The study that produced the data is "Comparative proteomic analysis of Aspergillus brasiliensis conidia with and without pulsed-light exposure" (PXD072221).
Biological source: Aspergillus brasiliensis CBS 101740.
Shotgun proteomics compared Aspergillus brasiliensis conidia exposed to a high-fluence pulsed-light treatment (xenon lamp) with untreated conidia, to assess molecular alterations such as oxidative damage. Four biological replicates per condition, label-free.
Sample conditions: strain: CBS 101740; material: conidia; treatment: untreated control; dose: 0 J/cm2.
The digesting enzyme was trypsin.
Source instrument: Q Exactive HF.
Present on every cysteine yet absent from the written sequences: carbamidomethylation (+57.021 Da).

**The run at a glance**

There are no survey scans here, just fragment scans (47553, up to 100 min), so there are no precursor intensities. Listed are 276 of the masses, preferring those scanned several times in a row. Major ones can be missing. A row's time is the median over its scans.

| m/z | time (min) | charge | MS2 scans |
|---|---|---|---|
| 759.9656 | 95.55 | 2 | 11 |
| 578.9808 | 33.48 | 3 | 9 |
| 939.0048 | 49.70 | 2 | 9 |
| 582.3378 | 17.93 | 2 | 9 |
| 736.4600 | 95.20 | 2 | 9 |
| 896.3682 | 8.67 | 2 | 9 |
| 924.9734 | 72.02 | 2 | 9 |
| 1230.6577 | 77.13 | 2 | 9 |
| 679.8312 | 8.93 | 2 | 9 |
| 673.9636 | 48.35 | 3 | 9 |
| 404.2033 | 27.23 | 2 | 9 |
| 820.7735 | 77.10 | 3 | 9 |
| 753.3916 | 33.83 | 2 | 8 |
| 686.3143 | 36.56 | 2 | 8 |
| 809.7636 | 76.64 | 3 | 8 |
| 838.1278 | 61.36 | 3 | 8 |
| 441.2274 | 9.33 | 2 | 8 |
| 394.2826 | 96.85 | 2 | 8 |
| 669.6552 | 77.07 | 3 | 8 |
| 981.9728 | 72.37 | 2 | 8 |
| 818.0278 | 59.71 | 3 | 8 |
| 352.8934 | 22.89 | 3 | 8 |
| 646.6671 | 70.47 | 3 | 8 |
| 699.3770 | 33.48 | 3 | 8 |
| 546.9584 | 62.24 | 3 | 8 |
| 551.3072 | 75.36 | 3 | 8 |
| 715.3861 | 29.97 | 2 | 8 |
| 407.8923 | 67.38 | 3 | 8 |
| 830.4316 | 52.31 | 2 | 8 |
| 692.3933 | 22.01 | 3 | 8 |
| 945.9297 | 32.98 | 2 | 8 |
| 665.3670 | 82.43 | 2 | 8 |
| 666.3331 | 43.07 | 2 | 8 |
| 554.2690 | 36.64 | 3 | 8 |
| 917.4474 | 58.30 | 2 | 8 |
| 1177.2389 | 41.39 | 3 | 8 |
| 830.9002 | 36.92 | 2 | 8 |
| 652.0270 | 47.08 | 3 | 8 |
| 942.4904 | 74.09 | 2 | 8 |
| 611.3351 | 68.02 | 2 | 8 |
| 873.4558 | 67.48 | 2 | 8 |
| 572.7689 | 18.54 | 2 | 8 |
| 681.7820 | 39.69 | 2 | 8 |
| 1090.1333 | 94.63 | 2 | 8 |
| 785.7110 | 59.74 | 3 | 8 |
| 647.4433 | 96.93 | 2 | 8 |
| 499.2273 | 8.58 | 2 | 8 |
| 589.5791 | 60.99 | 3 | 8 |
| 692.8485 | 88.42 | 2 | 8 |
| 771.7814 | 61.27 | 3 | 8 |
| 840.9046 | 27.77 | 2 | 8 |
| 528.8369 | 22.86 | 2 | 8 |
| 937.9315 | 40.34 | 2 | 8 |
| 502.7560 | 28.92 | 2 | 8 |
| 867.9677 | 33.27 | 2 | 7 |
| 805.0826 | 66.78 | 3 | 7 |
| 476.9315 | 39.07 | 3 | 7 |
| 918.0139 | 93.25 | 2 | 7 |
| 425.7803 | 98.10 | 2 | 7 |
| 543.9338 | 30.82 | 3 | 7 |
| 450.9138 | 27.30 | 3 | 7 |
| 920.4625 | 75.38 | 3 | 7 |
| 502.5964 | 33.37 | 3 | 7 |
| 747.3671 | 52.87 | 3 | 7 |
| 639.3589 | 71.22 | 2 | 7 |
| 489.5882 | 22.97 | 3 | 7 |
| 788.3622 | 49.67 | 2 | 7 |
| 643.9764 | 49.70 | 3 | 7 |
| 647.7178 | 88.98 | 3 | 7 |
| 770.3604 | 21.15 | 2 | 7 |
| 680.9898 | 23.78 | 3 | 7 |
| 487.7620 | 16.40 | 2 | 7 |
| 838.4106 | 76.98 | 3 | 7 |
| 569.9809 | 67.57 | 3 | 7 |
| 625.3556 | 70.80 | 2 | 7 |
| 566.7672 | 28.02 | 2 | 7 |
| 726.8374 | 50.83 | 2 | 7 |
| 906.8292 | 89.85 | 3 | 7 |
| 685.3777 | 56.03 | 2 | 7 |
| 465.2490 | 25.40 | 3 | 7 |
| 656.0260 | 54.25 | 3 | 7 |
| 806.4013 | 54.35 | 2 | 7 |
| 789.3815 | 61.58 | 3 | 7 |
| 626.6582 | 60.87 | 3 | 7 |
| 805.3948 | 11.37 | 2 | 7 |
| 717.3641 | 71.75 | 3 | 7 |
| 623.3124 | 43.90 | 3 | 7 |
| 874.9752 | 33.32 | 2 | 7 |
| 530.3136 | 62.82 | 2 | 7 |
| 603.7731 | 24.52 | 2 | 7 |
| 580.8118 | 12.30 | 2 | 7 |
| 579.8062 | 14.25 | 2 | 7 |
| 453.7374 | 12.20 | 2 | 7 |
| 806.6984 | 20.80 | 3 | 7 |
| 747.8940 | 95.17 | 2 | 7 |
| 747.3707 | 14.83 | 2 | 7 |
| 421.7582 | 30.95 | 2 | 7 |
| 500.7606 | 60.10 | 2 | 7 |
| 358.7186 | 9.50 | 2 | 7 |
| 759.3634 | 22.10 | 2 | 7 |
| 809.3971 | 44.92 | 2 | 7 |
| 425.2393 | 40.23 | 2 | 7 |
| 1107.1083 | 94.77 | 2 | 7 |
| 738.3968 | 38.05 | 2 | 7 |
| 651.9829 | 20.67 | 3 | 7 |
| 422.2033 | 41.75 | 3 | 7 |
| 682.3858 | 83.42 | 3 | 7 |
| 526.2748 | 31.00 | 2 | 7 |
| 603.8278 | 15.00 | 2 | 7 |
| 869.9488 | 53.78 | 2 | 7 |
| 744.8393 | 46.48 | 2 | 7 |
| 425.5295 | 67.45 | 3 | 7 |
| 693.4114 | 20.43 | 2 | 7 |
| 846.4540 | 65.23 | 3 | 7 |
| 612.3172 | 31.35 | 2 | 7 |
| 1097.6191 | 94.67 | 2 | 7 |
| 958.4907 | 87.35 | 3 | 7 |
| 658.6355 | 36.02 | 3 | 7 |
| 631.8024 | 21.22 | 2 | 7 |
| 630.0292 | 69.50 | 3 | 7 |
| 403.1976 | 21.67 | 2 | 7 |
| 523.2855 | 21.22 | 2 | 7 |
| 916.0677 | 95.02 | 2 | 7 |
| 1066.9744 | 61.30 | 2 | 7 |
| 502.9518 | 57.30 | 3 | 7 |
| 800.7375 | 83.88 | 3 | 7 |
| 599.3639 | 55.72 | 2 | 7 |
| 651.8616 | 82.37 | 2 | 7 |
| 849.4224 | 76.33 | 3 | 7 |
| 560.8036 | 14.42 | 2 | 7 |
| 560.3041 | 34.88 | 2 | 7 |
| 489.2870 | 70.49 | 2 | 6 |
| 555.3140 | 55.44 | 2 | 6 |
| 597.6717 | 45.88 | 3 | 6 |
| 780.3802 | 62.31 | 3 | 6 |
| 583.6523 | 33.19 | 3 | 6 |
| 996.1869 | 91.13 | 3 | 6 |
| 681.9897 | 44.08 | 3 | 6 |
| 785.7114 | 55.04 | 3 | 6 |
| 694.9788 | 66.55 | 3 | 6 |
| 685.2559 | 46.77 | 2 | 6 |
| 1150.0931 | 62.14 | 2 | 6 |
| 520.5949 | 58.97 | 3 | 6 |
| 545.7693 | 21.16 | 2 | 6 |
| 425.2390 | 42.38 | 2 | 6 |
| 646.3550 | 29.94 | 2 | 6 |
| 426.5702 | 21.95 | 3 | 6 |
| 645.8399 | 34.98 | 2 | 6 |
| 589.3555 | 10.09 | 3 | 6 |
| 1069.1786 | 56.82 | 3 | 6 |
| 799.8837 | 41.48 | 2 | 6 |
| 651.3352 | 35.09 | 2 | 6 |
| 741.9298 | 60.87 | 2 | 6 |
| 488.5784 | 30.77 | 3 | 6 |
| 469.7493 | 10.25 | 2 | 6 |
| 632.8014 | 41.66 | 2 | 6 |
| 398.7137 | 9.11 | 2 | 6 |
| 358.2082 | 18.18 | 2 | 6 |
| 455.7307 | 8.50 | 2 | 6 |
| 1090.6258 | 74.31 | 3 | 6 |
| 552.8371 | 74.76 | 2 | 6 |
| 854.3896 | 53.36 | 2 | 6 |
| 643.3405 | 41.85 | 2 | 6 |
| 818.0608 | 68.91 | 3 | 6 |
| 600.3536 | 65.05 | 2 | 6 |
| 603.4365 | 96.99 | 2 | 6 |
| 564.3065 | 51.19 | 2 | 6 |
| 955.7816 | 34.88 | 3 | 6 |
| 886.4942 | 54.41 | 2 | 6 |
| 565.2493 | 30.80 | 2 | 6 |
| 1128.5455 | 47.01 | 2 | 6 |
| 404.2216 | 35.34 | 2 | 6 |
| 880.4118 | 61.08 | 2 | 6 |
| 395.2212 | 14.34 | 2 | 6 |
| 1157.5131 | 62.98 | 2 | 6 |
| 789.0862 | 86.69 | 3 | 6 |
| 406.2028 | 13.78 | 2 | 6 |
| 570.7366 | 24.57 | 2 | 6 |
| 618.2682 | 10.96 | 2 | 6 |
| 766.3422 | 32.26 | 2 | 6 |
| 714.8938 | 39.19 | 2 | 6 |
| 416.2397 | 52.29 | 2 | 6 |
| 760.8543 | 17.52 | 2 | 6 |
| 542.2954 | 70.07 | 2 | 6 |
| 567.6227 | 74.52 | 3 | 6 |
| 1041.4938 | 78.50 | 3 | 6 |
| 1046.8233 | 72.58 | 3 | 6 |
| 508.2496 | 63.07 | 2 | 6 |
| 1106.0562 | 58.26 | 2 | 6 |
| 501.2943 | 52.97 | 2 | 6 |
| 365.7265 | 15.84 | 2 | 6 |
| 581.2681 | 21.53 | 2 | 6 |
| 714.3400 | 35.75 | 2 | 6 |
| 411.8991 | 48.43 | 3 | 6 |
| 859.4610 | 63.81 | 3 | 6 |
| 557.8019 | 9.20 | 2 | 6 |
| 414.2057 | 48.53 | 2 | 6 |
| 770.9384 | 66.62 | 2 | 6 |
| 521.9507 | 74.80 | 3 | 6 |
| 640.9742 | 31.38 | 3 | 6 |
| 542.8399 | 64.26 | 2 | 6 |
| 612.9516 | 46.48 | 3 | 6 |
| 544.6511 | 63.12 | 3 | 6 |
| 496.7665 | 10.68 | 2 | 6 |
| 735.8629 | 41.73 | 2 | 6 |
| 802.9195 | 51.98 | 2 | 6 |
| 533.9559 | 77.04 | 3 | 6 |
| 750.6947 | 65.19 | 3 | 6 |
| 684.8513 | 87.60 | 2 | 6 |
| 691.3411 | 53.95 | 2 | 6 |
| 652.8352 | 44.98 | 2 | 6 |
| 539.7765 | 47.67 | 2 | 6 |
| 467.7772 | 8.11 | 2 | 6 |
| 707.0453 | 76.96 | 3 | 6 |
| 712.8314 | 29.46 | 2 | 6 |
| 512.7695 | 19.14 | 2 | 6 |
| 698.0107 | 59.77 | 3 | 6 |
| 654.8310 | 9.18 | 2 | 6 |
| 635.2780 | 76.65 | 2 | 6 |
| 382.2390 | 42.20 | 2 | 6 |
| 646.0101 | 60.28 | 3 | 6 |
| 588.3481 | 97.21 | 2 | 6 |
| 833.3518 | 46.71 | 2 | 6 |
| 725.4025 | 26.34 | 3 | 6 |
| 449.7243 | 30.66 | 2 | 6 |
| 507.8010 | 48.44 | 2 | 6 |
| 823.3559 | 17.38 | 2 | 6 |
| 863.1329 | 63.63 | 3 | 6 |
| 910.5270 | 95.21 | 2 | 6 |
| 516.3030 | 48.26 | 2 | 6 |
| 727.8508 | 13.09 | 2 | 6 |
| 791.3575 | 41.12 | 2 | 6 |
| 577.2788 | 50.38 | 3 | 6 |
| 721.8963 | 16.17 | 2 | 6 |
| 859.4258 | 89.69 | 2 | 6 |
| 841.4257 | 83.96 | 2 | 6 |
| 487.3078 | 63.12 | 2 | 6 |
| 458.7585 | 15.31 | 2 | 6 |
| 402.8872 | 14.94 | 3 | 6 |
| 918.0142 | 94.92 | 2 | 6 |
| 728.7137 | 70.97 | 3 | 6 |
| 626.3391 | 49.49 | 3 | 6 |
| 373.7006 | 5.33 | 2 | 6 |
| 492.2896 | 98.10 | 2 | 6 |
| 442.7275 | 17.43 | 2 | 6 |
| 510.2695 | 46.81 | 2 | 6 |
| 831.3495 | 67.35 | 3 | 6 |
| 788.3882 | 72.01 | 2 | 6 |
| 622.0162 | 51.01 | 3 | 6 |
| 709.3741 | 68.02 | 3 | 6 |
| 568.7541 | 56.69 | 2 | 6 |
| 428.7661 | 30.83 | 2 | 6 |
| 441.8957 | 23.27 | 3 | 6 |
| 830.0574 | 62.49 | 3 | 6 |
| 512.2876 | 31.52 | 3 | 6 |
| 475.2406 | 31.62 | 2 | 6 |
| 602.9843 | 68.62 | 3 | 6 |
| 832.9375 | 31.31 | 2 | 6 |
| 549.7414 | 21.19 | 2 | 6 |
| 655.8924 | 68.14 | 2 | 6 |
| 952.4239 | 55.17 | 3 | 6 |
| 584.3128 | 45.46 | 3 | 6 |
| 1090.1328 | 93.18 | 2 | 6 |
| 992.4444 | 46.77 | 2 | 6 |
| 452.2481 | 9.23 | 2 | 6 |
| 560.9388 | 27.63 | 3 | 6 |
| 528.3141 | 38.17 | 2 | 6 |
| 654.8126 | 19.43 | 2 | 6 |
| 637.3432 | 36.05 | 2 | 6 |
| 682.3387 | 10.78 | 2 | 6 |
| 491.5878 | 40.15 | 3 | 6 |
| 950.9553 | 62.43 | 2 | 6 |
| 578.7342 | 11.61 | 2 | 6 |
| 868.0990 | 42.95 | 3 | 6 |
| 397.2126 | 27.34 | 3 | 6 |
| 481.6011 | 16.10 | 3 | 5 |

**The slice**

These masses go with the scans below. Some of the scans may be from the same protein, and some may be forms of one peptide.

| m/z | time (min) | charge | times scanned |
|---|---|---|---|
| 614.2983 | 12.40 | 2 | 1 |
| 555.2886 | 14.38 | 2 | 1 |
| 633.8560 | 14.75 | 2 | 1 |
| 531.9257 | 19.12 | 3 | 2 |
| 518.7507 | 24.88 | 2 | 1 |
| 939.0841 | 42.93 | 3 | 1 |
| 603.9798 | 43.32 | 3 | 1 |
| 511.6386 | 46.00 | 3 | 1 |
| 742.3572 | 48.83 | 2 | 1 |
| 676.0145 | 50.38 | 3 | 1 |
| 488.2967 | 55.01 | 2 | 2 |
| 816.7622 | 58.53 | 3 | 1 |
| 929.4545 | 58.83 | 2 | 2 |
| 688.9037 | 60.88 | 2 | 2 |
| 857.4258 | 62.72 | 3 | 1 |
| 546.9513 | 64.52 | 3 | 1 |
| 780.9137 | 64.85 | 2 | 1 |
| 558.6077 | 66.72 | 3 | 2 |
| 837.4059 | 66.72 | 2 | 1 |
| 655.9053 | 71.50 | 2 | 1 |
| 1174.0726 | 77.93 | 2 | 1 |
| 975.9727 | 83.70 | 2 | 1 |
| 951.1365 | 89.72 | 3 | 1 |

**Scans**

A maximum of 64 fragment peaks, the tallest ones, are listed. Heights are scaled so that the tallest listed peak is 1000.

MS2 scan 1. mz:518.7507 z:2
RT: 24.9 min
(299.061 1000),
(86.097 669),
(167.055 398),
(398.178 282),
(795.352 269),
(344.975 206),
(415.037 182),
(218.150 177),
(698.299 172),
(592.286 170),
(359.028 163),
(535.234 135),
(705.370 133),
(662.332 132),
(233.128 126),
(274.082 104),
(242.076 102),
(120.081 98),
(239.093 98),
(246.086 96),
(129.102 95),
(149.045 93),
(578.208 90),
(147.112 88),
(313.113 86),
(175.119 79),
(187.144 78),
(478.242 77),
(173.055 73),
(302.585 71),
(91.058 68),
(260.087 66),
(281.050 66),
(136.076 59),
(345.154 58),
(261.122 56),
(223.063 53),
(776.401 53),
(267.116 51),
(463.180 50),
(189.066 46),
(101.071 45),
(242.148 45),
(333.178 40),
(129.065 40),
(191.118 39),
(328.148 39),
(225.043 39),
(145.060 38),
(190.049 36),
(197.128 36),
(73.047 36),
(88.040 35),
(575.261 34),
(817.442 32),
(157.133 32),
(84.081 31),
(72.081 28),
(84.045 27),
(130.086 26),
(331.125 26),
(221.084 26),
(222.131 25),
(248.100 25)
Interpretation: AGLPYSDDAK
Match confidence: near certain
Other candidates: n/a
Protein: HMG box domain-containing protein (ASPBRDRAFT_193750, A0A1L9UTP6)
Identified fragments: 147.112 [y1] | 218.150 [y2] | 333.178 [y3] | 535.234 [y5] | 698.299 [y6] | 795.352 [y7] | 398.178 [y7^2] | 129.065 [b2] | 242.148 [b3] | 129.102 [y1-H2O] | 130.086 [y1-NH3] | 101.071 [a2] | 463.180 [int(PYSD)] | 578.208 [int(PYSDD)] | 84.081 [immonium K-NH3] | 86.097 [immonium L/I] | 88.040 [immonium D] | 136.076 [immonium Y]

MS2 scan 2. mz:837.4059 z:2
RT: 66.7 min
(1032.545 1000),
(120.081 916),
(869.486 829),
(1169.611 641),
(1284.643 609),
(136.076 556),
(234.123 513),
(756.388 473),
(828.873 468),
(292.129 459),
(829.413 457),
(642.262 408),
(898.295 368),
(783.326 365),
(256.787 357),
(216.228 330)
Interpretation: NFQDHYLTFSVFR
Match confidence: very likely
Other candidates: n/a
Protein: Glucose-methanol-choline oxidoreductase N-terminal domain-containing protein (ASPBRDRAFT_197368, A0A1L9UG76)
Identified fragments: 869.486 [y7] | 1032.545 [y8] | 1169.611 [y9] | 1284.643 [y10] | 642.262 [b5] | 234.123 [a2] | 120.081 [immonium F] | 136.076 [immonium Y]

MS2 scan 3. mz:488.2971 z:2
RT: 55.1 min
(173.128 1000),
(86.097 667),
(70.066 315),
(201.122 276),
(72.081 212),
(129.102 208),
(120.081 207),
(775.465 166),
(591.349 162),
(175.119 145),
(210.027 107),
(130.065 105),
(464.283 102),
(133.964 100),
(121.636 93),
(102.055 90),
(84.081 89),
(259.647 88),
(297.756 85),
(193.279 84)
Interpretation: TVALPTVFK
Match confidence: very likely
Other candidates: n/a
Protein: Ankyrin repeat protein nuc-2 (ASPBRDRAFT_56070, A0A1L9UIL8)
Identified fragments: 591.349 [y5] | 775.465 [y7] | 201.122 [b2] | 129.102 [y1-H2O] | 464.283 [b5-H2O] | 173.128 [a2] | 70.066 [immonium P] | 72.081 [immonium V] | 84.081 [immonium K-NH3] | 86.097 [immonium L/I] | 120.081 [immonium F]

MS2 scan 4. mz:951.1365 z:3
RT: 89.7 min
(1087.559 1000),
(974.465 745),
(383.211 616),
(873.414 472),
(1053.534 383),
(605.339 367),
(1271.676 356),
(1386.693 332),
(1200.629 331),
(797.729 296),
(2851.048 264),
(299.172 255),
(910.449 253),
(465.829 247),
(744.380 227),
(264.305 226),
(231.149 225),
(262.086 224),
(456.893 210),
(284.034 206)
Interpretation: ALNM[Oxidation]TSLADVNTFADAILTEVFDHAR
Match confidence: very likely
Other candidates: n/a
Protein: Ankyrin repeat protein nuc-2 (ASPBRDRAFT_56070, A0A1L9UIL8)
Identified fragments: 383.211 [y3] | 744.380 [y6] | 873.414 [y7] | 974.465 [y8] | 1087.559 [y9] | 1200.629 [y10] | 1271.676 [y11] | 1386.693 [y12] | 910.449 [y16^2] | 299.172 [b3] | 262.086 [int(NM[Oxidation])]

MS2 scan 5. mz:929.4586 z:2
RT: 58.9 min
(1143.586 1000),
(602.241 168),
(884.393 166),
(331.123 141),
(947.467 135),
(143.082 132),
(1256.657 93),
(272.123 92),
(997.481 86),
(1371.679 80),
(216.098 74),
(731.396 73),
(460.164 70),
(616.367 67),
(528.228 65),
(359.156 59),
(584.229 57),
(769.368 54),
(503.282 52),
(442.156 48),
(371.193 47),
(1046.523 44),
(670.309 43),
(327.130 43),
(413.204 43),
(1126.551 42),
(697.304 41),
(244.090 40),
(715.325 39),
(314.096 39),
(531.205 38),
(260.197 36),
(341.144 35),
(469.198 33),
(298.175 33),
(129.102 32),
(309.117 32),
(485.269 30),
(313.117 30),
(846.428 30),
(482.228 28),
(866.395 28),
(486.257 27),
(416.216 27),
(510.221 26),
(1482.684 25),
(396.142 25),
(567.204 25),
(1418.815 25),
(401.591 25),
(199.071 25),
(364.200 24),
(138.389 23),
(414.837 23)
Interpretation: AAESQDIPVTDDLQDLK
Match confidence: near certain
Other candidates: n/a
Protein: Glucose-methanol-choline oxidoreductase N-terminal domain-containing protein (ASPBRDRAFT_197368, A0A1L9UG76)
Identified fragments: 260.197 [y2] | 503.282 [y4] | 616.367 [y5] | 731.396 [y6] | 846.428 [y7] | 947.467 [y8] | 1046.523 [y9] | 1143.586 [y10] | 1256.657 [y11] | 143.082 [b2] | 272.123 [b3] | 359.156 [b4] | 602.241 [b6] | 715.325 [b7] | 129.102 [y1-H2O] | 485.269 [y4-H2O] | 486.257 [y4-NH3] | 1126.551 [y10-NH3] | 341.144 [b4-H2O] | 469.198 [b5-H2O] | 584.229 [b6-H2O] | 216.098 [int(SQ)] | 298.175 [int(PVT)] | 331.123 [int(SQD)] | 413.204 [int(PVTD)] | 460.164 [int(ESQD)] | 528.228 [int(PVTDD)]

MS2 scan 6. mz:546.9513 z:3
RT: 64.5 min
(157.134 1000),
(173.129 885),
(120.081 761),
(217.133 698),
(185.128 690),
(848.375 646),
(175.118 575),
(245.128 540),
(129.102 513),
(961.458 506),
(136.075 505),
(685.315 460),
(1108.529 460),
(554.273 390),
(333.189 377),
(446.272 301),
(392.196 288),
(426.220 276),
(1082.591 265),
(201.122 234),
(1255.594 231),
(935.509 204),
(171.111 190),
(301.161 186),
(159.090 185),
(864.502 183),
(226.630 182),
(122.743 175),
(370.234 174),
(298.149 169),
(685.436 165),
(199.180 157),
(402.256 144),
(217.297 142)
Interpretation: ALTPFFLYMQHNR at M+1
Match confidence: near certain
Other candidates: n/a
Protein: HMG box domain-containing protein (ASPBRDRAFT_193750, A0A1L9UTP6)
Identified fragments: 175.118 [y1] | 426.220 [y3] | 554.273 [y4] | 685.315 [y5] | 848.375 [y6] | 961.458 [y7] | 1108.529 [y8] | 1255.594 [y9] | 185.128 [b2] | 935.509 [b8-H2O] | 157.134 [a2] | 217.133 [int(PF-CO)] | 245.128 [int(PF)] | 392.196 [int(PFF)] | 120.081 [immonium F] | 136.075 [immonium Y]

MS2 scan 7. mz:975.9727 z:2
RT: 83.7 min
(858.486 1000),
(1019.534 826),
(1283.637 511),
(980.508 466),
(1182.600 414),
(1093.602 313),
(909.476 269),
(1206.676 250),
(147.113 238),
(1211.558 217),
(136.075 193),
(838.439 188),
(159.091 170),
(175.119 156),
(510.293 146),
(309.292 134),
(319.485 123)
Interpretation: VSFGNYTYPIMQDFLR
Match confidence: very likely
Other candidates: n/a
Protein: Glucose-methanol-choline oxidoreductase N-terminal domain-containing protein (ASPBRDRAFT_197368, A0A1L9UG76)
Identified fragments: 175.119 [y1] | 1019.534 [y8] | 1182.600 [y9] | 1283.637 [y10] | 136.075 [immonium Y]

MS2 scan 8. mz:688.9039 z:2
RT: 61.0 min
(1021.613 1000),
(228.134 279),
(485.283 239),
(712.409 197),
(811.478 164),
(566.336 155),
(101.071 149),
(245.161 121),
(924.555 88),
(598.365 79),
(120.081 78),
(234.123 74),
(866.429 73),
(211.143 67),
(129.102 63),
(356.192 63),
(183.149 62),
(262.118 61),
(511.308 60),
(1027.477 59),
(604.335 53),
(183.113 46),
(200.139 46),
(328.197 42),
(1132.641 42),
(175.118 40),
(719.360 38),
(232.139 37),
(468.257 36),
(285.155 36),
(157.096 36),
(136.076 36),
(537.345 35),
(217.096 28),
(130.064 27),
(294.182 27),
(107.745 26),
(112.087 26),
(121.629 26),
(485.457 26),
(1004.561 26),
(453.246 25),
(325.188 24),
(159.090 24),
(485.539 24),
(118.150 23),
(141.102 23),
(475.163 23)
Interpretation: AGVQPLVNLPGVGR
Match confidence: near certain
Other candidates: n/a
Protein: Glucose-methanol-choline oxidoreductase N-terminal domain-containing protein (ASPBRDRAFT_197368, A0A1L9UG76)
Identified fragments: 175.118 [y1] | 232.139 [y2] | 485.283 [y5] | 598.365 [y6] | 712.409 [y7] | 811.478 [y8] | 924.555 [y9] | 1021.613 [y10] | 511.308 [y10^2] | 228.134 [b3] | 356.192 [b4] | 453.246 [b5] | 566.336 [b6] | 468.257 [y5-NH3] | 1132.641 [y11-NH3] | 101.071 [a2] | 200.139 [a3] | 328.197 [a4] | 129.102 [int(GV-CO)] | 157.096 [int(GV)] | 183.149 [int(PL-CO)] | 211.143 [int(PL)] | 285.155 [int(GVQ)] | 325.188 [int(VQP)] | 112.087 [immonium R-NH3]

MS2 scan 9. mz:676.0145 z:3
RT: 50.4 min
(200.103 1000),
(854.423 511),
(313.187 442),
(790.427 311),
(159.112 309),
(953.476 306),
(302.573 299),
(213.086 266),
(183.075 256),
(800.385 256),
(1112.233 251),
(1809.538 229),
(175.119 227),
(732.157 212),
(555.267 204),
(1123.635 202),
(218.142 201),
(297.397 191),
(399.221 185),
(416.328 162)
Interpretation: AQLLPDAEGLYPQHM[Oxidation]VAR at M+1
Match confidence: very likely
Other candidates: n/a
Protein: Ankyrin repeat protein nuc-2 (ASPBRDRAFT_56070, A0A1L9UIL8)
Identified fragments: 175.119 [y1] | 854.423 [y7] | 800.385 [y14^2] | 200.103 [b2] | 313.187 [b3] | 790.427 [y7-CH4SO] | 183.075 [b2-NH3] | 213.086 [int(PD)]

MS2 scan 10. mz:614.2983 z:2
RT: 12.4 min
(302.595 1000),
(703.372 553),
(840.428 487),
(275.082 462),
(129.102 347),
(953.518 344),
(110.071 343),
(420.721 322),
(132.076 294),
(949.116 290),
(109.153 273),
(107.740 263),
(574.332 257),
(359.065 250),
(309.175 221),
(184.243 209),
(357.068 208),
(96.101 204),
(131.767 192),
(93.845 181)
Interpretation: NCLHEAAISGR
Match confidence: very likely
Other candidates: n/a
Protein: Ankyrin repeat protein nuc-2 (ASPBRDRAFT_56070, A0A1L9UIL8)
Identified fragments: 574.332 [y6] | 703.372 [y7] | 840.428 [y8] | 420.721 [y8^2] | 953.518 [y9] | 275.082 [b2] | 110.071 [immonium H]

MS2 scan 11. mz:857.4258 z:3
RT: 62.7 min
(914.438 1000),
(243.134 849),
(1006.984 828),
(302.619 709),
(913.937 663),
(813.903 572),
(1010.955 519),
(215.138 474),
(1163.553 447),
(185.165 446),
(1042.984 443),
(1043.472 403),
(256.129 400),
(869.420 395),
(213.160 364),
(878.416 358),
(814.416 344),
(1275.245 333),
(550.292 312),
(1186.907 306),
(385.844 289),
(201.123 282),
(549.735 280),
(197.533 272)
Interpretation: LELEAWAEGENIHFDTARPVDR at M+2
Match confidence: toss-up
Other candidates: n/a
Protein: Ankyrin repeat protein nuc-2 (ASPBRDRAFT_56070, A0A1L9UIL8), if the peptide is right
Identified fragments: 813.903 [y14^2] | 878.416 [y15^2] | 913.937 [y16^2] | 1006.984 [y17^2] | 1163.553 [y20^2] | 243.134 [b2] | 869.420 [y15-H2O^2] | 215.138 [a2] | 914.438 [y16^2 M+1]

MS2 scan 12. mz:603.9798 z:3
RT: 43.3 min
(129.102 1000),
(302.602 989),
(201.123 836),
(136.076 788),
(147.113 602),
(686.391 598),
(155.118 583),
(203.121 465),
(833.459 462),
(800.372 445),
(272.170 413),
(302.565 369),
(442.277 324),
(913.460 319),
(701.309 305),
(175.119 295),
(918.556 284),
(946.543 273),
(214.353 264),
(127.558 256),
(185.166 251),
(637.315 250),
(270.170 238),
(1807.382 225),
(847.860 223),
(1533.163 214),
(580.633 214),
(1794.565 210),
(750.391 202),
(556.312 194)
Interpretation: RALTPFFLYM[Oxidation]QHNR
Match confidence: near certain
Other candidates: n/a
Protein: HMG box domain-containing protein (ASPBRDRAFT_193750, A0A1L9UTP6)
Identified fragments: 175.119 [y1] | 701.309 [y5] | 442.277 [b4] | 270.170 [b5^2] | 686.391 [b6] | 833.459 [b7] | 946.543 [b8] | 637.315 [y5-CH4SO] | 800.372 [y6-CH4SO] | 913.460 [y7-CH4SO] | 136.076 [immonium Y]

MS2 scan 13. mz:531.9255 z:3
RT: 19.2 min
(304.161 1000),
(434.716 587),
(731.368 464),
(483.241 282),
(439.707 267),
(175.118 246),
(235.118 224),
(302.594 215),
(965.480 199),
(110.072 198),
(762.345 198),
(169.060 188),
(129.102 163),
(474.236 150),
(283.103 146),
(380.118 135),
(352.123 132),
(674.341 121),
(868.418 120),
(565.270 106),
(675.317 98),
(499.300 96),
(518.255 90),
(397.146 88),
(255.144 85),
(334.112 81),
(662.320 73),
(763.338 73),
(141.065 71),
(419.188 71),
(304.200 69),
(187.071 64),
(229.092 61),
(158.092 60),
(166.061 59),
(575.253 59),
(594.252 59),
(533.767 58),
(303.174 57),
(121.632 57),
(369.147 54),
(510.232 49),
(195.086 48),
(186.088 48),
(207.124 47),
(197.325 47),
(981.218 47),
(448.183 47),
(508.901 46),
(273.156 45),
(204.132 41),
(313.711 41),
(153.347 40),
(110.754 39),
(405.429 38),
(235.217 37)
Interpretation: EGNNLTPHGGVVDER
Match confidence: near certain
Other candidates: n/a
Protein: Glucose-methanol-choline oxidoreductase N-terminal domain-containing protein (ASPBRDRAFT_197368, A0A1L9UG76)
Identified fragments: 175.118 [y1] | 304.161 [y2] | 419.188 [y3] | 518.255 [y4] | 674.341 [y6] | 731.368 [y7] | 868.418 [y8] | 434.716 [y8^2] | 965.480 [y9] | 483.241 [y9^2] | 533.767 [y10^2] | 187.071 [b2] | 158.092 [y1-NH3] | 474.236 [y9-H2O^2] | 169.060 [b2-H2O] | 283.103 [b3-H2O] | 397.146 [b4-H2O] | 510.232 [b5-H2O] | 195.086 [int(HG)] | 207.124 [int(PH-CO)] | 229.092 [int(NN)] | 235.118 [int(PH)] | 110.072 [immonium H]

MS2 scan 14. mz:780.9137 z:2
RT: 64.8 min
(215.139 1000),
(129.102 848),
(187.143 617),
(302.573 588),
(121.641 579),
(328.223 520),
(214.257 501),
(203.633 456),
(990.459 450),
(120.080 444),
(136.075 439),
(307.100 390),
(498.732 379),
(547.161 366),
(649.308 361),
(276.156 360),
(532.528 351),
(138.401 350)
Interpretation: TLLELGVDASAVDEK at M+1
Match confidence: very likely
Other candidates: n/a
Protein: Ankyrin repeat protein nuc-2 (ASPBRDRAFT_56070, A0A1L9UIL8)
Identified fragments: 276.156 [y2] | 990.459 [y10] | 215.139 [b2] | 328.223 [b3] | 129.102 [y1-H2O] | 187.143 [a2]

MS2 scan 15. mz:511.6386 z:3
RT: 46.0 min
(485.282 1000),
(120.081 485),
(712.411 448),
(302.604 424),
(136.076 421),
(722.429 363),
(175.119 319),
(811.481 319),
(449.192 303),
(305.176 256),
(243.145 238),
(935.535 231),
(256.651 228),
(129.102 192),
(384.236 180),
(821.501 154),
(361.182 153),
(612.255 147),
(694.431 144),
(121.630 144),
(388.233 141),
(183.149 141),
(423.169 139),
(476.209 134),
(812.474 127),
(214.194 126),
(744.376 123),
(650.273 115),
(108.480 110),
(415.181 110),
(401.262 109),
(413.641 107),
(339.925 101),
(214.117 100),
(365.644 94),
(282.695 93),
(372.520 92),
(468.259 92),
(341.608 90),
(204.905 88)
Against scan 8, this peptide measures about 156.10 Da heavier. Recurring here: that scan's y1, y5, y7 and y8. Shifted by that mass: scan 8's b3 to 384.236 (b4 here), b6 to 722.429 (b7 here), y2 to 388.233 (y4 here).
Interpretation: RAGVQPLVNLPGVGR
Match confidence: near certain
Other candidates: n/a
Protein: Glucose-methanol-choline oxidoreductase N-terminal domain-containing protein (ASPBRDRAFT_197368, A0A1L9UG76)
Identified fragments: 175.119 [y1] | 388.233 [y4] | 485.282 [y5] | 243.145 [y5^2] | 712.411 [y7] | 811.481 [y8] | 384.236 [b4] | 256.651 [b5^2] | 305.176 [b6^2] | 722.429 [b7] | 821.501 [b8] | 935.535 [b9] | 468.259 [y5-NH3] | 694.431 [a7] | 214.117 [int(VN)]

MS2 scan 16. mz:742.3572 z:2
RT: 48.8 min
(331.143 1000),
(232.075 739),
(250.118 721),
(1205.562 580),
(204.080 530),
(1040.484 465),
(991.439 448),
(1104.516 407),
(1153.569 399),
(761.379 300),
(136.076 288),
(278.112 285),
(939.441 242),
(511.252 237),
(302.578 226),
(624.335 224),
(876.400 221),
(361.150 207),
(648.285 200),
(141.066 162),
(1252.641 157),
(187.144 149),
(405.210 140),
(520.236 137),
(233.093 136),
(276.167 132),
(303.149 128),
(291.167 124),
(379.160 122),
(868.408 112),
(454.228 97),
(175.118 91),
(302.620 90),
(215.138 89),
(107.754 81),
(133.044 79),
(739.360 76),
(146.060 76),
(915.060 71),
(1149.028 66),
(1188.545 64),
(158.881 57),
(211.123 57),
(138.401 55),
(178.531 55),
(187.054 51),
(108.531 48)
Interpretation: CAVLTAEDLGYSGK
Match confidence: near certain
Other candidates: n/a
Protein: Glucose-methanol-choline oxidoreductase N-terminal domain-containing protein (ASPBRDRAFT_197368, A0A1L9UG76)
Identified fragments: 291.167 [y3] | 454.228 [y4] | 511.252 [y5] | 624.335 [y6] | 739.360 [y7] | 868.408 [y8] | 939.441 [y9] | 1040.484 [y10] | 1153.569 [y11] | 1252.641 [y12] | 232.075 [b2] | 331.143 [b3] | 133.044 [a1] | 204.080 [a2] | 303.149 [a3] | 187.144 [int(LT-CO)] | 215.138 [int(LT)] | 136.076 [immonium Y]

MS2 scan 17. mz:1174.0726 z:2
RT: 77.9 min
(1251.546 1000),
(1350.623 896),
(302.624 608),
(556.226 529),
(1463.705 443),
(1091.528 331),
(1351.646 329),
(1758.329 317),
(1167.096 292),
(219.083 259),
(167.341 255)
Interpretation: TIPDEVDIIVCGGGSTGCVIAGR at M+1
Match confidence: toss-up
Other candidates: n/a
Protein: Glucose-methanol-choline oxidoreductase N-terminal domain-containing protein (ASPBRDRAFT_197368, A0A1L9UG76), if the peptide is right
Identified fragments: 1091.528 [y12] | 1251.546 [y13] | 1350.623 [y14] | 1463.705 [y15] | 1351.646 [b13-H2O] | 556.226 [int(PDEVD)]

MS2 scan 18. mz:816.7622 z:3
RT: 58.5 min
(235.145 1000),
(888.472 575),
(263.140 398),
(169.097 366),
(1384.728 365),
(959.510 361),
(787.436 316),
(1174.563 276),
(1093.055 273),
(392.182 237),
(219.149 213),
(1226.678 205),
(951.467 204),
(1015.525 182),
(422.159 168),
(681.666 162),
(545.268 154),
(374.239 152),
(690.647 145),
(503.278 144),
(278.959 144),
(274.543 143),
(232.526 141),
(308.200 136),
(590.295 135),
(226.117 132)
Interpretation: VYEEWNLKGTGPLATNGIEAGVK at M+2
Match confidence: likely
Other candidates: VYEEWN[Deamidated]LKGTGPLATNGIEAGVK at M+1 (long shot)
Protein: Glucose-methanol-choline oxidoreductase N-terminal domain-containing protein (ASPBRDRAFT_197368, A0A1L9UG76)
Identified fragments (first sequence): 374.239 [y4] | 503.278 [y5] | 787.436 [y8] | 888.472 [y9] | 959.510 [y10] | 1226.678 [y13] | 1384.728 [y15] | 263.140 [b2] | 392.182 [b3] | 235.145 [a2]

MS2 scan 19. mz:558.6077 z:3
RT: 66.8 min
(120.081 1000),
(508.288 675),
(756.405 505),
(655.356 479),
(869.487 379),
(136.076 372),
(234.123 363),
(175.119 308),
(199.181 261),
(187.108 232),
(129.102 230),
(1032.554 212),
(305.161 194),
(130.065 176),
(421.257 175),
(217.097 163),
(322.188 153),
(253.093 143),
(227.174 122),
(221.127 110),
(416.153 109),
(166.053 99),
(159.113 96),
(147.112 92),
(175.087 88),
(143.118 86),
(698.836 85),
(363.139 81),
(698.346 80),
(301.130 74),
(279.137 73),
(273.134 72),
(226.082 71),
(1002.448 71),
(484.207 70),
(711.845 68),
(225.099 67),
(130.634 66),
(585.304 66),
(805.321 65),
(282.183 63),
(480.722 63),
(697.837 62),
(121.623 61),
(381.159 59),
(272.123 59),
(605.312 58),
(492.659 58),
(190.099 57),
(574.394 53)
Interpretation: NFQDHYLTFSVFR
Match confidence: near certain
Other candidates: n/a
Protein: Glucose-methanol-choline oxidoreductase N-terminal domain-containing protein (ASPBRDRAFT_197368, A0A1L9UG76)
Identified fragments: 175.119 [y1] | 322.188 [y2] | 421.257 [y3] | 508.288 [y4] | 655.356 [y5] | 756.405 [y6] | 869.487 [y7] | 1032.554 [y8] | 585.304 [y9^2] | 805.321 [b6] | 305.161 [y2-NH3] | 234.123 [a2] | 159.113 [int(SV-CO)] | 187.108 [int(SV)] | 225.099 [int(DH-CO)] | 253.093 [int(DH)] | 273.134 [int(HY-CO)] | 301.130 [int(HY)] | 416.153 [int(DHY)] | 120.081 [immonium F] | 136.076 [immonium Y]

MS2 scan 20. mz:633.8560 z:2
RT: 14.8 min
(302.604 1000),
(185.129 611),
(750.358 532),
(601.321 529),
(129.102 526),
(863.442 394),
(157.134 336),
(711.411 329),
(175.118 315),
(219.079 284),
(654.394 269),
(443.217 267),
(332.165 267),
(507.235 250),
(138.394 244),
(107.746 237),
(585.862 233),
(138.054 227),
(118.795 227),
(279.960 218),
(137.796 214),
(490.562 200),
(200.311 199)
Interpretation: IAEELGPNAKPK
Match confidence: very likely
Other candidates: n/a
Protein: HMG box domain-containing protein (ASPBRDRAFT_193750, A0A1L9UTP6)
Identified fragments: 654.394 [y6] | 711.411 [y7] | 185.129 [b2] | 443.217 [b4] | 129.102 [y1-H2O] | 157.134 [a2]

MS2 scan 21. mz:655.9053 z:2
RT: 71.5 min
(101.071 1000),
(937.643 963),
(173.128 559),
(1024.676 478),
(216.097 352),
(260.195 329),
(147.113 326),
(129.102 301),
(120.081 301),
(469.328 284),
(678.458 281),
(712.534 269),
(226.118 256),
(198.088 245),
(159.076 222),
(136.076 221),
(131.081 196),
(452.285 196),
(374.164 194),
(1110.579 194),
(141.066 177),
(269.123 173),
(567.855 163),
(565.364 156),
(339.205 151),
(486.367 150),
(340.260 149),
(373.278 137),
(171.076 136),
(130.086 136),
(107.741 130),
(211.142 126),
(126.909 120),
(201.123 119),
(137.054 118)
Interpretation: ASQSPQLLLLLK
Match confidence: near certain
Other candidates: n/a
Protein: Ankyrin repeat protein nuc-2 (ASPBRDRAFT_56070, A0A1L9UIL8)
Identified fragments: 147.113 [y1] | 260.195 [y2] | 373.278 [y3] | 486.367 [y4] | 712.534 [y6] | 937.643 [y8] | 469.328 [y8^2] | 1024.676 [y9] | 159.076 [b2] | 374.164 [b4] | 129.102 [y1-H2O] | 130.086 [y1-NH3] | 567.855 [y10-H2O^2] | 141.066 [b2-H2O] | 269.123 [b3-H2O] | 131.081 [a2] | 198.088 [int(SQ-H2O)] | 216.097 [int(SQ)] | 226.118 [int(PQ)] | 339.205 [int(PQL)] | 340.260 [int(LLL)] | 452.285 [int(PQLL)] | 678.458 [int(PQLLLL)] | 101.071 [immonium Q]

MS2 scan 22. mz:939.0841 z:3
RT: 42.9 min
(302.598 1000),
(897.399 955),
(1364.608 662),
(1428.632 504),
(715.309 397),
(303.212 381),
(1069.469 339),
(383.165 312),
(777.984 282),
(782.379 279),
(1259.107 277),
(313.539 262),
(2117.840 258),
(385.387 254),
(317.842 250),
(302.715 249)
Interpretation: GSTHIQSADPYETPDFDAGFM[Oxidation]NDKR
Match confidence: very likely
Other candidates: n/a
Protein: Glucose-methanol-choline oxidoreductase N-terminal domain-containing protein (ASPBRDRAFT_197368, A0A1L9UG76)
Identified fragments: 303.212 [y2] | 1069.469 [y9] | 1428.632 [y12] | 383.165 [b4] | 782.379 [b8] | 897.399 [b9] | 1364.608 [y12-CH4SO]

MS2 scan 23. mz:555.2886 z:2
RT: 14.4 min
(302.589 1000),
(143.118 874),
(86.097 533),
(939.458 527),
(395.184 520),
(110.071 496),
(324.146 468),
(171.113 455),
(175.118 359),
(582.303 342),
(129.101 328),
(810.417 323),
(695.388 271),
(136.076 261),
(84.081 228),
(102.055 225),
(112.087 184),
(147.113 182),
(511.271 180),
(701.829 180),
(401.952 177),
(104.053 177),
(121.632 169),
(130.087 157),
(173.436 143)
Interpretation: AVEDLAQAHR
Match confidence: near certain
Other candidates: n/a
Protein: Ankyrin repeat protein nuc-2 (ASPBRDRAFT_56070, A0A1L9UIL8)
Identified fragments: 175.118 [y1] | 511.271 [y4] | 582.303 [y5] | 695.388 [y6] | 810.417 [y7] | 939.458 [y8] | 171.113 [b2] | 143.118 [a2] | 86.097 [immonium L/I] | 102.055 [immonium E] | 110.071 [immonium H] | 112.087 [immonium R-NH3]

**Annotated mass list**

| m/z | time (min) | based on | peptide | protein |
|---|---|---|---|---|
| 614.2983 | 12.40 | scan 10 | NCLHEAAISGR | Ankyrin repeat protein nuc-2 (A0A1L9UIL8) |
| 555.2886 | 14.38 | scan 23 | AVEDLAQAHR | Ankyrin repeat protein nuc-2 (A0A1L9UIL8) |
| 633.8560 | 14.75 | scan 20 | IAEELGPNAKPK | HMG box domain-containing protein (A0A1L9UTP6) |
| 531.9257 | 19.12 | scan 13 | EGNNLTPHGGVVDER | Glucose-methanol-choline oxidoreductase N-terminal domain-containing protein (A0A1L9UG76) |
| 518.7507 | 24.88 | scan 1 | AGLPYSDDAK | HMG box domain-containing protein (A0A1L9UTP6) |
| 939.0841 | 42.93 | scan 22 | GSTHIQSADPYETPDFDAGFM[Oxidation]NDKR | Glucose-methanol-choline oxidoreductase N-terminal domain-containing protein (A0A1L9UG76) |
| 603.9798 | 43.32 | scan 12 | RALTPFFLYM[Oxidation]QHNR | HMG box domain-containing protein (A0A1L9UTP6) |
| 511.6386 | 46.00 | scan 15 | RAGVQPLVNLPGVGR | Glucose-methanol-choline oxidoreductase N-terminal domain-containing protein (A0A1L9UG76) |
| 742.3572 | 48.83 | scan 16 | CAVLTAEDLGYSGK | Glucose-methanol-choline oxidoreductase N-terminal domain-containing protein (A0A1L9UG76) |
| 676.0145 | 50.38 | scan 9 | AQLLPDAEGLYPQHM[Oxidation]VAR at M+1 | Ankyrin repeat protein nuc-2 (A0A1L9UIL8) |
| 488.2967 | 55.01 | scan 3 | TVALPTVFK | Ankyrin repeat protein nuc-2 (A0A1L9UIL8) |
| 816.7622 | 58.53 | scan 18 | VYEEWNLKGTGPLATNGIEAGVK at M+2 (uncertain) | Glucose-methanol-choline oxidoreductase N-terminal domain-containing protein (A0A1L9UG76) |
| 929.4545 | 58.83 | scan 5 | AAESQDIPVTDDLQDLK | Glucose-methanol-choline oxidoreductase N-terminal domain-containing protein (A0A1L9UG76) |
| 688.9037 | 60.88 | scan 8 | AGVQPLVNLPGVGR | Glucose-methanol-choline oxidoreductase N-terminal domain-containing protein (A0A1L9UG76) |
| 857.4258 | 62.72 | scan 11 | LELEAWAEGENIHFDTARPVDR at M+2 (uncertain) | Ankyrin repeat protein nuc-2 (A0A1L9UIL8), if the peptide is right |
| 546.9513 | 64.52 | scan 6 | ALTPFFLYMQHNR at M+1 | HMG box domain-containing protein (A0A1L9UTP6) |
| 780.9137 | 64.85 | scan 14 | TLLELGVDASAVDEK at M+1 | Ankyrin repeat protein nuc-2 (A0A1L9UIL8) |
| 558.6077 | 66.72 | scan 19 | NFQDHYLTFSVFR | Glucose-methanol-choline oxidoreductase N-terminal domain-containing protein (A0A1L9UG76) |
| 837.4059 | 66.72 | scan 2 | NFQDHYLTFSVFR | Glucose-methanol-choline oxidoreductase N-terminal domain-containing protein (A0A1L9UG76) |
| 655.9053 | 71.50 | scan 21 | ASQSPQLLLLLK | Ankyrin repeat protein nuc-2 (A0A1L9UIL8) |
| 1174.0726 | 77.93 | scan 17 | TIPDEVDIIVCGGGSTGCVIAGR at M+1 (uncertain) | Glucose-methanol-choline oxidoreductase N-terminal domain-containing protein (A0A1L9UG76), if the peptide is right |
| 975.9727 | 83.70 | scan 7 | VSFGNYTYPIMQDFLR | Glucose-methanol-choline oxidoreductase N-terminal domain-containing protein (A0A1L9UG76) |
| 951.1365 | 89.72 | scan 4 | ALNM[Oxidation]TSLADVNTFADAILTEVFDHAR | Ankyrin repeat protein nuc-2 (A0A1L9UIL8) |

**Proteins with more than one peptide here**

- Scans 1, 6, 12 and 20: 4 peptides of HMG box domain-containing protein (ASPBRDRAFT_193750, A0A1L9UTP6). These scans cover residues 138-151, 154-165 and 206-215 of its 333 residues.
- Scans 2, 5, 7, 8, 13, 15, 16, 18, 19 and 22: 9 peptides of Glucose-methanol-choline oxidoreductase N-terminal domain-containing protein (ASPBRDRAFT_197368, A0A1L9UG76). These scans cover residues 150-182, 290-317, 339-361, 431-455, 583-597 and 633-646 of its 667 residues. Scan 17 may belong here too.
- Scans 3, 4, 9, 10, 14, 21 and 23: 7 peptides of Ankyrin repeat protein nuc-2 (ASPBRDRAFT_56070, A0A1L9UIL8). These scans cover residues 300-310, 422-451, 483-497, 669-677, 808-817 and 853-878 of its 1038 residues. Scan 11 may belong here too.